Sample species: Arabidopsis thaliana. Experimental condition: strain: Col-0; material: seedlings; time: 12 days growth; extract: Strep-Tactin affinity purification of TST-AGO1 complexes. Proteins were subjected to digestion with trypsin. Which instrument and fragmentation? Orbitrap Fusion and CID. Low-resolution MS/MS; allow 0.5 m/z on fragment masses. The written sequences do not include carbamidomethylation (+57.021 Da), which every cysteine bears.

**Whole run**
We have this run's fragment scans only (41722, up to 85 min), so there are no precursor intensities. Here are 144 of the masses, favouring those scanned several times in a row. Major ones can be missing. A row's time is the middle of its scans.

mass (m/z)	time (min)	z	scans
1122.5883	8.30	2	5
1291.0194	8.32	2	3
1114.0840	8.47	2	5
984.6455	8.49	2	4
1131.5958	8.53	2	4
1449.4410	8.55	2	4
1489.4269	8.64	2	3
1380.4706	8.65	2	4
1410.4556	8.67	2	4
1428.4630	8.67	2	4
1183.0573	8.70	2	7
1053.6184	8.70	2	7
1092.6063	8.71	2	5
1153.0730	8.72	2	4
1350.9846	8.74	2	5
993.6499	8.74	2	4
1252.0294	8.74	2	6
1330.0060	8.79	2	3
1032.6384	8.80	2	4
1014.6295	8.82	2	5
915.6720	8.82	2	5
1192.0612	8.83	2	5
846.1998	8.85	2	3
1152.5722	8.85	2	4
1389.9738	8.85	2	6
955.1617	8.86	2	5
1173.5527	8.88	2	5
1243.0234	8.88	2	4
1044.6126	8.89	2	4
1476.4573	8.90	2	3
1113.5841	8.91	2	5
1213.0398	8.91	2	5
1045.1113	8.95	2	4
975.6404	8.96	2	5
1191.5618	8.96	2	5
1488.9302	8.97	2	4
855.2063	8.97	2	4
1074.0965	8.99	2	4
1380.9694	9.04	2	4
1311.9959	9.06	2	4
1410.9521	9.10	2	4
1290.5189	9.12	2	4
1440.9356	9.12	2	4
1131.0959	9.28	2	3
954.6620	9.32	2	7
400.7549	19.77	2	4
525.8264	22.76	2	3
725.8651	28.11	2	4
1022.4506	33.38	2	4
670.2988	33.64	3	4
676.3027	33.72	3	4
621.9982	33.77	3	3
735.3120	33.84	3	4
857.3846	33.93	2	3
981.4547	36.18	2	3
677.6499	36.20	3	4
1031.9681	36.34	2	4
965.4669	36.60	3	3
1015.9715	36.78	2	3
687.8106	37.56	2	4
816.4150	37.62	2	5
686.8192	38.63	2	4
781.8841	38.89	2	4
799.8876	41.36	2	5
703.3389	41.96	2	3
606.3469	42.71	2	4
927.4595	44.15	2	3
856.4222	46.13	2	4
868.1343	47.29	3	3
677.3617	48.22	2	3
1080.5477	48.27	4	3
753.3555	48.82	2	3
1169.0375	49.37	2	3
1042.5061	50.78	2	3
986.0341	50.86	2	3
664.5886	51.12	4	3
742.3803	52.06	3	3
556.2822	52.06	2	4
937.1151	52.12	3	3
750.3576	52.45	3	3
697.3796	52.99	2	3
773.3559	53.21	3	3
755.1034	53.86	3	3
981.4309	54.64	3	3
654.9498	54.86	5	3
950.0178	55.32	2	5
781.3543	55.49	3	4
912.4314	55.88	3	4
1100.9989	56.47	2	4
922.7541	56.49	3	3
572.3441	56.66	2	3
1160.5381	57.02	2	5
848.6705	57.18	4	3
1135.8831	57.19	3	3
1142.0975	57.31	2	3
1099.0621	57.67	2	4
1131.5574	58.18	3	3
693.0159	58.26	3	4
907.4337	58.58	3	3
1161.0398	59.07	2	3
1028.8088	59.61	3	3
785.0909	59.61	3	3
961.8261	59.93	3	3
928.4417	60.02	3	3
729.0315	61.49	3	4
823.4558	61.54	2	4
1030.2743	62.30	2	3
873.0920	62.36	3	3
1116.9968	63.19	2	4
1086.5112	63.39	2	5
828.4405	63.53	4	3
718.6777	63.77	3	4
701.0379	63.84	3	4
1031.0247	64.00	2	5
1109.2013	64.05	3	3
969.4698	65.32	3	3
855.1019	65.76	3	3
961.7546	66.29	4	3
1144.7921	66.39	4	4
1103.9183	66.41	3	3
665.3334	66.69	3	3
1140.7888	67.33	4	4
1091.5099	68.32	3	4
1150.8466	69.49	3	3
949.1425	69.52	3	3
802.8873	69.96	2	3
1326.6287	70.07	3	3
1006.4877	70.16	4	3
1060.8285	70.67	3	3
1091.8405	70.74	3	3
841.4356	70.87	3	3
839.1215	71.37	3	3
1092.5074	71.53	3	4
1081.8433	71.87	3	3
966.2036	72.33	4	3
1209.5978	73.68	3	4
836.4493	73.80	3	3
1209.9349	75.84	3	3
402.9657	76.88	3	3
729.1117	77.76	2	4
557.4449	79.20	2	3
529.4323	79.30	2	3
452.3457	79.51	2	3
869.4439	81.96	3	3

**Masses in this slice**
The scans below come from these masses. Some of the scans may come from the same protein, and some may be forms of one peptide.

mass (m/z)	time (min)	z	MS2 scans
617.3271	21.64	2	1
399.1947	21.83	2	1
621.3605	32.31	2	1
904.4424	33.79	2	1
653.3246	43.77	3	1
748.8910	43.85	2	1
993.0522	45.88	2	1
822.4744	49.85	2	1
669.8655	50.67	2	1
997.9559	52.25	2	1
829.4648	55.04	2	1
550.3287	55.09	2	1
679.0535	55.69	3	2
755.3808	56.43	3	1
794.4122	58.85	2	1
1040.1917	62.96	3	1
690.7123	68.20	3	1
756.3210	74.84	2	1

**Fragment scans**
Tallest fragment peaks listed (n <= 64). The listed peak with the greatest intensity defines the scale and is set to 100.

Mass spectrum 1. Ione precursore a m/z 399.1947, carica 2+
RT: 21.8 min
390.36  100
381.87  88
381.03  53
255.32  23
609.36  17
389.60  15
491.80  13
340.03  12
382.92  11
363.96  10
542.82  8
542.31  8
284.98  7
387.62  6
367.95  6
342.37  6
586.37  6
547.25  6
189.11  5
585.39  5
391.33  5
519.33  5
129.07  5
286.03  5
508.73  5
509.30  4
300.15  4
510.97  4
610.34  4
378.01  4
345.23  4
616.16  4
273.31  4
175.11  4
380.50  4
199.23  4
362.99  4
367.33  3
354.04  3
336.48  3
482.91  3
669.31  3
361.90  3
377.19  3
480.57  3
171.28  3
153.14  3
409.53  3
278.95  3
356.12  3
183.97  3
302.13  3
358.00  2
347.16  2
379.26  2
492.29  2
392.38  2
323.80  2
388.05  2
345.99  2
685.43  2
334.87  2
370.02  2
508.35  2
What each peak is: y1 175.11, y5 609.36, b2 189.11, b3-18 300.15, p-18^2 390.36, y5 isotope 610.34
Top hit: STEAFSR
Estimated confidence: 0.95
From: Cytochrome P450 98A3 (CYP98A3, O22203)

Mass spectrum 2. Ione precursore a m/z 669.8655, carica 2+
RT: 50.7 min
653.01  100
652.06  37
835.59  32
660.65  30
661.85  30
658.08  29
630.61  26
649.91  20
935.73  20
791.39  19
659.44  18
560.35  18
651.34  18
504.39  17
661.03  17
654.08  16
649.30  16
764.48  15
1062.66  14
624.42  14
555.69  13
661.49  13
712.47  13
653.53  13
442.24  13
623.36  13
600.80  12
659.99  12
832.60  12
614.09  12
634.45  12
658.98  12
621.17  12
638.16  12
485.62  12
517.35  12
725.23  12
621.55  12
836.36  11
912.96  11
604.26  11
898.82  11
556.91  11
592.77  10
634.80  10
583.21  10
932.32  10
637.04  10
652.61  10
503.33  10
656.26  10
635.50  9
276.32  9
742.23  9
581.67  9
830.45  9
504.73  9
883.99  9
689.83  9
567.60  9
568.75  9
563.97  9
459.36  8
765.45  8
What each peak is: y2 276.32, y4 503.33, y6 764.48, y7 835.59, y10 1062.66, b5 504.39, p-18^2 660.65, y6 isotope 765.45
Top hit: YLGAVAFNNITR
Estimated confidence: 0.90
From: Cytochrome P450 98A3 (CYP98A3, O22203)

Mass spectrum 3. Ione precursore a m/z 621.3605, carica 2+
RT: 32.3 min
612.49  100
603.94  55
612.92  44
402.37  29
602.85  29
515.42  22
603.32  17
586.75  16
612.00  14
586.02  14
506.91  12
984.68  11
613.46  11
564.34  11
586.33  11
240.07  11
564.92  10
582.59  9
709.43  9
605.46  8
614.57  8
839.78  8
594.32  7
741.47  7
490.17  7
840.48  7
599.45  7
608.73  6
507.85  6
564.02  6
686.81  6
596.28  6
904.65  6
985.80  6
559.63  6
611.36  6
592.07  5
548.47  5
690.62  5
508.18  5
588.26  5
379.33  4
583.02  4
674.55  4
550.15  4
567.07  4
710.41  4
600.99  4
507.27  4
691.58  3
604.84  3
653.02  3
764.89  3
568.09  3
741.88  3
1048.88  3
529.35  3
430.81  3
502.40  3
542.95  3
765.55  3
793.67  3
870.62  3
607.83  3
What each peak is: y4 402.37, y5 515.42, y8 870.62, y9 984.68, b7 840.48, b6-18 709.43, p-18^2 612.49, y9 isotope 985.80
Top hit: EKNELILPASK
Estimated confidence: 0.99
From: Protein RRC1 (RRC1, Q9C5J3)

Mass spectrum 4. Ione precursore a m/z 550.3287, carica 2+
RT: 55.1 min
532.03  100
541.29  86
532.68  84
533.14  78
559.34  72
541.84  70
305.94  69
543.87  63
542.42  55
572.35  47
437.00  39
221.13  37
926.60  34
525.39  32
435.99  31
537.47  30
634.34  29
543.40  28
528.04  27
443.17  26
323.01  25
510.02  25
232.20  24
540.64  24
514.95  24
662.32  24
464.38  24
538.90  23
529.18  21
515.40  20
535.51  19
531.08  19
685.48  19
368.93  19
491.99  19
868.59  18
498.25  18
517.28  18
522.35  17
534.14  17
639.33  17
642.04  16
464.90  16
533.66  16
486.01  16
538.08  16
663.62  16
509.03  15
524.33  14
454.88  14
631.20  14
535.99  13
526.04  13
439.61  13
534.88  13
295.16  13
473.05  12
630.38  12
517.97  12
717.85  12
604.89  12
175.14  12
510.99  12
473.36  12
What each peak is: y1 175.14, y2 232.20, y5 572.35, y6 685.48, y8^2 464.38, y9^2 514.95, b8 868.59, p-18^2 541.29
Top hit: ATIELNLLGR
Estimated confidence: 0.99
From: E3 ubiquitin-protein ligase RGLG2 (RGLG2, Q9LY87)

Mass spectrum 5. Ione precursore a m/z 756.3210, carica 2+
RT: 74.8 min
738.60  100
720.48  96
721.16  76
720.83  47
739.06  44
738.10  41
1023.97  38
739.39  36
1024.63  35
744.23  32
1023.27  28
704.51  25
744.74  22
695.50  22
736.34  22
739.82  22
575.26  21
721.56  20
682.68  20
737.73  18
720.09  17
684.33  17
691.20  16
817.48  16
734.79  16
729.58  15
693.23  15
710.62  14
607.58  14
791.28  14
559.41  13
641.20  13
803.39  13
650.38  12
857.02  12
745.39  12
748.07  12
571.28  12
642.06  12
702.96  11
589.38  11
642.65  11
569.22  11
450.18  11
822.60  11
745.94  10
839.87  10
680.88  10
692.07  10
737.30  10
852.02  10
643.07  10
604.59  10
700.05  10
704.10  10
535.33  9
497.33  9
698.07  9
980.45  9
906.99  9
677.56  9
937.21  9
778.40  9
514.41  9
What each peak is: y4 575.26, y5 704.51, y6 817.48, y7 980.45, b6 695.50, b5-18 514.41
Top hit: SDQSNYLEFDFF
Estimated confidence: 0.90
From: Serine/threonine-protein kinase D6PK (D6PK, Q9FG74) (or a close relative)

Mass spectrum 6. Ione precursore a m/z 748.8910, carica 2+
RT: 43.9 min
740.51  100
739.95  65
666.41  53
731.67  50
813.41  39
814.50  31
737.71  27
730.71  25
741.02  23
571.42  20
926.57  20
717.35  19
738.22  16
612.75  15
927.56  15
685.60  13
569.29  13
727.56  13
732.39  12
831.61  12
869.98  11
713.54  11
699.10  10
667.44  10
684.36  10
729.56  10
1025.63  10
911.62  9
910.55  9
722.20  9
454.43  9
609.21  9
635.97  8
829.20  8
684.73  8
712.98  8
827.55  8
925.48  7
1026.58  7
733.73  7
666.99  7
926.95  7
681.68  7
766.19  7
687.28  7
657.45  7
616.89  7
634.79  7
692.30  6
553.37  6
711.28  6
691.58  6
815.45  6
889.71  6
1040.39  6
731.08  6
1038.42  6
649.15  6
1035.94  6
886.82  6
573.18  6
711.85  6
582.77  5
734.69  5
What each peak is: y9 926.57, b9 571.42, b11 685.60, b9-18 553.37, a11 657.45, p-18^2 739.95
Top hit: GGGGGGGGNGGATRVIPR
Estimated confidence: 0.70
From: DC1 domain-containing protein (AXX17_At1g22060, A0A178WAG8), if the peptide is right

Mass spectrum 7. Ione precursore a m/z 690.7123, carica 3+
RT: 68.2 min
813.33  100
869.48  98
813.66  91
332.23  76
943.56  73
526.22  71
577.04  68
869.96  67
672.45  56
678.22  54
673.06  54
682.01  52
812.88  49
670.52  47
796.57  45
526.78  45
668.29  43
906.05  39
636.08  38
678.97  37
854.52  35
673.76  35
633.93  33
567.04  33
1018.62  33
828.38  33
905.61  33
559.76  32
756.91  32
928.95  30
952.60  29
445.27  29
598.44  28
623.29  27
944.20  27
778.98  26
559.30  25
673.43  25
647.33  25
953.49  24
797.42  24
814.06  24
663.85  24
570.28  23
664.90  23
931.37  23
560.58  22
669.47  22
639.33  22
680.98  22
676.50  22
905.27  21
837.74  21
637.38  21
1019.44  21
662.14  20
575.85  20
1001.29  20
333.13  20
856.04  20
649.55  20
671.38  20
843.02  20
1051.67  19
What each peak is: y3 332.23, y4 445.27, y8 931.37, y9 1018.62, y10^2 559.76, y12^2 637.38, b6 598.44, b8 796.57, b10 952.60, b11 1051.67, b11^2 526.22, b16^2 813.33, b17^2 869.48, b18^2 905.27, b12^2 or a6 570.28, b8 isotope 797.42, y9 isotope 1019.44
Top hit: ALGDQLVVGVVSDEEIIANK selected as M+1
Estimated confidence: 0.90
From: Ethanolamine-phosphate cytidylyltransferase (PECT1, Q9ZVI9)

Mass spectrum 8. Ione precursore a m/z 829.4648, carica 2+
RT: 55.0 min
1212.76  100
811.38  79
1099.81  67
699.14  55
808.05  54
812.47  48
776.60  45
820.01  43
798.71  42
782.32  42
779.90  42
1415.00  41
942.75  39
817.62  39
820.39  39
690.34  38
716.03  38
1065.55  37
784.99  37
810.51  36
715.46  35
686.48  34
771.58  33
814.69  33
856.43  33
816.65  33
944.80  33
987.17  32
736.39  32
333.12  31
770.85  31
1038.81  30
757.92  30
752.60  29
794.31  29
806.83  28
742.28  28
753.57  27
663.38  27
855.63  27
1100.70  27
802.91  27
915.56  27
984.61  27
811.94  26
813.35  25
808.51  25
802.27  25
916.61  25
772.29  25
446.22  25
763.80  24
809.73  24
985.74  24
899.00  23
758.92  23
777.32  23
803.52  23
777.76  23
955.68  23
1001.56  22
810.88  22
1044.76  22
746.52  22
What each peak is: y7 855.63, y8 984.61, y9 1099.81, y10 1212.76, y12^2 699.14, b3 333.12, b4 446.22, b7 803.52, b9 1044.76, b12 1415.00, p-18^2 820.39, y9 isotope 1100.70
Top hit: FNAILDELKIEQPK
Estimated confidence: 0.99
From: Carbamoyl phosphate synthase arginine-specific large chain, chloroplastic (CARB, Q42601)

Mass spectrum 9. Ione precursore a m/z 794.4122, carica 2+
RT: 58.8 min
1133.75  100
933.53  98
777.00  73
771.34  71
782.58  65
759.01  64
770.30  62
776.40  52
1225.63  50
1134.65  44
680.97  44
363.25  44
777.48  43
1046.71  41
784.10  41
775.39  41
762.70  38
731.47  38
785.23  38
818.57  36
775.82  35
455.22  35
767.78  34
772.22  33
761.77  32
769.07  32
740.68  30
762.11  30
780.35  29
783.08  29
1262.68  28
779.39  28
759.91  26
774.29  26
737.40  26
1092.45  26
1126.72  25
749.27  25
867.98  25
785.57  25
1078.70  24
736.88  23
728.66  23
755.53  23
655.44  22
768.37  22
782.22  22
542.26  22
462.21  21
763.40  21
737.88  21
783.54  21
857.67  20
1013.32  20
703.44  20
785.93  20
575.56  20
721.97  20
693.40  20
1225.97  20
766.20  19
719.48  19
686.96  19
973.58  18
What each peak is: y3 363.25, y4 462.21, y7 731.47, y8 818.57, y9 933.53, y10 1046.71, y11 1133.75, y12 1262.68, y14^2 736.88, b4 455.22, b5 542.26, b6 655.44, b7 770.30, b11 1126.72, b12 1225.63, p-18^2 785.57, y11 isotope 1134.65
Top hit: DPLESIDSGVLVSEK
Estimated confidence: 0.99
From: Magnesium-chelatase subunit ChlI-1, chloroplastic (CHLI1, P16127)

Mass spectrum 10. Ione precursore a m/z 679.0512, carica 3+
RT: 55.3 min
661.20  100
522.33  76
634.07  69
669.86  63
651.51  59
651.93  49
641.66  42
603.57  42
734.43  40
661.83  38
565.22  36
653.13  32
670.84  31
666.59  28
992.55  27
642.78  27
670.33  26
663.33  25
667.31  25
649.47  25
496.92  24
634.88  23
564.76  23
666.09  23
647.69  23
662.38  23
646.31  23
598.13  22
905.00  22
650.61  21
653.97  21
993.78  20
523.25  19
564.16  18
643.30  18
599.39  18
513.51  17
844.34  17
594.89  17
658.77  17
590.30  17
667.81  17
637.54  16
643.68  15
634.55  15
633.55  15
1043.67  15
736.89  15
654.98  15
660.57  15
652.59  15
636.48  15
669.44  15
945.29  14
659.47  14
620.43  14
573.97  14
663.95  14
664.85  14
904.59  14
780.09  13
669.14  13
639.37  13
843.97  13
What each peak is: y5 564.16, y7 734.43, y10 1043.67, y12^2 620.43, y17^2 904.59, y17^3 603.57, b10 992.55, b10^2 496.92, b12^2 594.89, b13^2 651.51, b16^2 780.09, b17^2 844.34, b19^2 945.29, y10^2 or y15^3 522.33
Top hit: GGIPFRPAPVPVLGLSQSDK
Estimated confidence: 0.90
From: Peroxisome biogenesis protein 5 (PEX5, Q9FMA3)

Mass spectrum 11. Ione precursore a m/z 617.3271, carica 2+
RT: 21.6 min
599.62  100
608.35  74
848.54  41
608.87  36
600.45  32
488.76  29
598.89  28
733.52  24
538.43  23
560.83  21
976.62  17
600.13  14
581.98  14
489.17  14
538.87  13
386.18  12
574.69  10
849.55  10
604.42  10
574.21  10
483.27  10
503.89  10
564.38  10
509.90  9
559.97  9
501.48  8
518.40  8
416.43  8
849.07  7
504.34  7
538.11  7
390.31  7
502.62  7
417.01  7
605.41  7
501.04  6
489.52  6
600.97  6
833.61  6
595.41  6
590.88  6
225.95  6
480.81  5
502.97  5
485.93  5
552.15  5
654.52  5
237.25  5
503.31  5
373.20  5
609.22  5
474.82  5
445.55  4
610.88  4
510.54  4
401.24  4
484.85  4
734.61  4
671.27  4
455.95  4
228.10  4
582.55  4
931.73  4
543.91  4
What each peak is: y3 390.31, y4 503.31, y5 604.42, y6 733.52, y7 848.54, y8 976.62, y8^2 488.76, y9^2 538.43, y10^2 581.98, b4 386.18, b5 501.48, y3-17 373.20, b5-18 483.27, p-18^2 608.35, y6 isotope 734.61
Top hit: ASVKDETLSQR
Estimated confidence: 0.99
From: Protein CHLORORESPIRATORY REDUCTION 41, chloroplastic (CRR41, Q9C685)

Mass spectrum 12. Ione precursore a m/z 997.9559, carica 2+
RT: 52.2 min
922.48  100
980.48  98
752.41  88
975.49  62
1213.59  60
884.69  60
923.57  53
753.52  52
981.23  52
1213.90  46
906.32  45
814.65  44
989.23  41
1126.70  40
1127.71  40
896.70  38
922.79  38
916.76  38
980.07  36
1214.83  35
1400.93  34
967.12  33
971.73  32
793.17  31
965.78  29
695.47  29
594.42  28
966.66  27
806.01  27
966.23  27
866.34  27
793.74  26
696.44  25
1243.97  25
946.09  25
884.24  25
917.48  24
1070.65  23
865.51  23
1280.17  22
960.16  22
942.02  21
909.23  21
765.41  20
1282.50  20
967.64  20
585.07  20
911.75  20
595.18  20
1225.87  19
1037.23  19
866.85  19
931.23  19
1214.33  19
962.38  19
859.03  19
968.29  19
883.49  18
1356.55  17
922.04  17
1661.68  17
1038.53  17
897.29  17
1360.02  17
What each peak is: y6 594.42, y7 695.47, y8 752.41, y9 865.51, y10 922.48, y12 1126.70, y13 1213.59, y18^2 814.65, b8-17 765.41, b14-18 1282.50, b18-17 1661.68, p-18^2 989.23, y8 isotope 753.52
Top hit: FGYGGNGESGFGLGTGGYAAR
Estimated confidence: 0.90
From: RRM domain-containing protein (C24_LOCUS11950, A0A5S9XA36)

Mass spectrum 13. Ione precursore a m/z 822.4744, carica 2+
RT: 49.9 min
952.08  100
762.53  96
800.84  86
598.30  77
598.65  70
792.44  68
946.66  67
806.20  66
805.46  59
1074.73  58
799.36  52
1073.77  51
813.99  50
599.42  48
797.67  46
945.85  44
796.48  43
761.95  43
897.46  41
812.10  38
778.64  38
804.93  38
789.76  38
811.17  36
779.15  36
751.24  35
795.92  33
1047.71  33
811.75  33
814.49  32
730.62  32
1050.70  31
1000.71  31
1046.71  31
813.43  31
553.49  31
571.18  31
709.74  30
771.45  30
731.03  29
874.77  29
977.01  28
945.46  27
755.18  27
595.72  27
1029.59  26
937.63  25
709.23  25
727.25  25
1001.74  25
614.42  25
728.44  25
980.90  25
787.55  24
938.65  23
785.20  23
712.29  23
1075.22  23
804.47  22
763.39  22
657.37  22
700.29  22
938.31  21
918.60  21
What each peak is: y6 598.65, y8 874.77, y9 945.85, y10 1073.77, y14^2 730.62, b10 1046.71, b6-18 553.49, b10-17 1029.59, p-18^2 813.43
Top hit: ALTEGVKAFEPGLLAK
Estimated confidence: 0.90
From: Magnesium-chelatase subunit ChlI-1, chloroplastic (CHLI1, P16127) (or a close relative)

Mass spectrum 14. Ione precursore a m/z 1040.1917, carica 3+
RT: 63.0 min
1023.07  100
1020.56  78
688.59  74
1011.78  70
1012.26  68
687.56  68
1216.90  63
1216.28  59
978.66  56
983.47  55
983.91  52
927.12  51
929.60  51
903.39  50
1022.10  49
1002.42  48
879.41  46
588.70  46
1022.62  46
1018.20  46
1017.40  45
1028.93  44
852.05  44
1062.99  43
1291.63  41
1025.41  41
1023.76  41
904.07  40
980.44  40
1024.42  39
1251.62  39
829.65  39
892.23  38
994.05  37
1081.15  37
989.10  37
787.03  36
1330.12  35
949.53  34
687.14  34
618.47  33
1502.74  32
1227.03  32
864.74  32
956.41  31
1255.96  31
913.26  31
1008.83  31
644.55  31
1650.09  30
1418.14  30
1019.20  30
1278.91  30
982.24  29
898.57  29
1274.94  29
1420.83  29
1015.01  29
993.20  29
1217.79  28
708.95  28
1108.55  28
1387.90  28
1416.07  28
What each peak is: -
Top hit: no reliable match

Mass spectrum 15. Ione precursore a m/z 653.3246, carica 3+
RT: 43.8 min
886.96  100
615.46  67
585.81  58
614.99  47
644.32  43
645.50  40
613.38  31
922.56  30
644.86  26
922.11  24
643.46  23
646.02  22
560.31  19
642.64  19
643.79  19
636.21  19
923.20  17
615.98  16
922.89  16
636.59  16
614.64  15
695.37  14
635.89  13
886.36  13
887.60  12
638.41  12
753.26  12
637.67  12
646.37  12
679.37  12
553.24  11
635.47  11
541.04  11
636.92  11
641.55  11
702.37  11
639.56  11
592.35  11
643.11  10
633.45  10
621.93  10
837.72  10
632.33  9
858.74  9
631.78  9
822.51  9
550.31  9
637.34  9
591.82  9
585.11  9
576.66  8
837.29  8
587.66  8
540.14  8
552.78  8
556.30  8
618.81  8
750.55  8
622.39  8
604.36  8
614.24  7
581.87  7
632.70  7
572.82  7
What each peak is: -
Top hit: no reliable match

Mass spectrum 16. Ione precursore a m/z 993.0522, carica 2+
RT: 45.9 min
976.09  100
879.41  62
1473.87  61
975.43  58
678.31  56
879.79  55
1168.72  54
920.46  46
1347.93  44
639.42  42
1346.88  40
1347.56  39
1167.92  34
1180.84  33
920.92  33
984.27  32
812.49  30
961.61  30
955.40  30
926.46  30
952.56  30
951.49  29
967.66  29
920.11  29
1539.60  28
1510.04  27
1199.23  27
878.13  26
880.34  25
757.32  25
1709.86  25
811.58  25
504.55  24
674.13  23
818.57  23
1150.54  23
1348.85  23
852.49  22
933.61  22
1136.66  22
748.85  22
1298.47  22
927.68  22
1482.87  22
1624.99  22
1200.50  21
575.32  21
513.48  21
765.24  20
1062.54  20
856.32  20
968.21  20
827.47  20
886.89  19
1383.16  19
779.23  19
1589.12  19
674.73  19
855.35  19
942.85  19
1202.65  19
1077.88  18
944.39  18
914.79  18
Relative to scan 9, this peptide measures about 397.28 Da heavier. The peaks in common include that scan's y8 and y9. Moved by the same mass: scan 9's b4 to 852.49 (b7 here).
What each peak is: y5 575.32, y8 818.57, y9 933.61, b4 513.48, b7 852.49, b16 1709.86, b17^2 920.11, b10-17 1150.54, p-18^2 984.27
Top hit: LRKDPLESIDSGVLVSEK
Estimated confidence: 0.90
From: Magnesium-chelatase subunit ChlI-1, chloroplastic (CHLI1, P16127)

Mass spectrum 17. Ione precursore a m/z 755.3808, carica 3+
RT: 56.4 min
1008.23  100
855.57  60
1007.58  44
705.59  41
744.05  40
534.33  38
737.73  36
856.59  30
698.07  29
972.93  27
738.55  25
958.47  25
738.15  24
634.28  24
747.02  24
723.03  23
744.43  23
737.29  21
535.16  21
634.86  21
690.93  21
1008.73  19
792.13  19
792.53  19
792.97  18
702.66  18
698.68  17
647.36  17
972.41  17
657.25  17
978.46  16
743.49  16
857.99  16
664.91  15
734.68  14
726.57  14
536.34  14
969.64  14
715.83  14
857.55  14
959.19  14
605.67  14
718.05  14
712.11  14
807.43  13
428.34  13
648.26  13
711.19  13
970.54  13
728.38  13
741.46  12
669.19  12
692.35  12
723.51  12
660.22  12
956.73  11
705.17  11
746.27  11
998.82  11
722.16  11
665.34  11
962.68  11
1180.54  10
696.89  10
What each peak is: y9 855.57, y10 969.64, y13^2 634.28, y14^2 690.93, y16^2 792.13, y20^2 1007.58, b13^2 705.59, y9 isotope 856.59
Top hit: SYADNMSDIGKINPDAALAIGK
Estimated confidence: 0.90
From: Protein RRC1 (RRC1, Q9C5J3)

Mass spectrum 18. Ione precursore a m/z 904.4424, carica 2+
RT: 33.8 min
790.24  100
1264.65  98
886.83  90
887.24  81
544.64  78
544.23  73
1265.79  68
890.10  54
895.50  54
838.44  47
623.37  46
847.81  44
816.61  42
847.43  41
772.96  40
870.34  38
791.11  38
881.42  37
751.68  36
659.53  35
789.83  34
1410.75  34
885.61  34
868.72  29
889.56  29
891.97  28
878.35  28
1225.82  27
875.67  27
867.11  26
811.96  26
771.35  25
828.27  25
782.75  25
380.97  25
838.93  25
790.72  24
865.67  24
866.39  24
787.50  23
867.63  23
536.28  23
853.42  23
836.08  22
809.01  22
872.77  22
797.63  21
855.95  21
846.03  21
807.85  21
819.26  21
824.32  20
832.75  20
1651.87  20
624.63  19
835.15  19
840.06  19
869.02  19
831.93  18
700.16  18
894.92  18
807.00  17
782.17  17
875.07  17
What each peak is: y4 544.64, y5 659.53, y7 875.67, y11 1410.75, y13^2 832.75, b6 623.37, b11 1264.65, y6-17 771.35, p-18^2 895.50, b11 isotope 1265.79
Top hit: SGPRPQFYSEDQQIR
Estimated confidence: 0.90
From: Peroxisome biogenesis protein 5 (PEX5, Q9FMA3)

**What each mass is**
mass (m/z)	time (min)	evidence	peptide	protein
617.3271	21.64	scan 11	ASVKDETLSQR	CRR41
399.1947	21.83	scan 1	STEAFSR	CYP98A3
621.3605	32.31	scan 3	EKNELILPASK	RRC1
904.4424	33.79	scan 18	SGPRPQFYSEDQQIR	PEX5
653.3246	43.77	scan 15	not assigned	-
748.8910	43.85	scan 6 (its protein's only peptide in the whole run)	GGGGGGGGNGGATRVIPR (uncertain)	DC1 domain-containing protein (A0A178WAG8), if the peptide is right (rests on one peptide)
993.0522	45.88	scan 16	LRKDPLESIDSGVLVSEK	CHLI1
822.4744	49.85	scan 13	ALTEGVKAFEPGLLAK	CHLI1 (or a close relative)
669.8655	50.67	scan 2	YLGAVAFNNITR	CYP98A3
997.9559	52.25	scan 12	FGYGGNGESGFGLGTGGYAAR	RRM domain-containing protein (A0A5S9XA36)
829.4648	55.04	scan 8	FNAILDELKIEQPK	CARB
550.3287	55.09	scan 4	ATIELNLLGR	RGLG2
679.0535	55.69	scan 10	GGIPFRPAPVPVLGLSQSDK	PEX5
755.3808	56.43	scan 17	SYADNMSDIGKINPDAALAIGK	RRC1
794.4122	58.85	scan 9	DPLESIDSGVLVSEK	CHLI1
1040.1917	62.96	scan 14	not assigned	-
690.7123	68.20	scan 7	ALGDQLVVGVVSDEEIIANK selected as M+1	PECT1
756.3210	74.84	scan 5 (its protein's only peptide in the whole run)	SDQSNYLEFDFF	D6PK (or a close relative) (rests on one peptide)

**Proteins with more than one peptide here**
- Scans 1 and 2: 2 peptides of Cytochrome P450 98A3 (CYP98A3, O22203). These scans cover residues 99-105 and 173-184 of its 508 residues.
- Scans 3 and 17: 2 peptides of Protein RRC1 (RRC1, Q9C5J3). These scans cover residues 603-624 and 732-742 of its 946 residues.
- Scans 9, 13 and 16: 3 peptides of Magnesium-chelatase subunit ChlI-1, chloroplastic (CHLI1, P16127). These scans cover residues 201-216 and 401-418 of its 424 residues. 1 of the peptides could also come from a close relative.
- Scans 10 and 18: 2 peptides of Peroxisome biogenesis protein 5 (PEX5, Q9FMA3). These scans cover residues 52-66 and 147-166 of its 728 residues.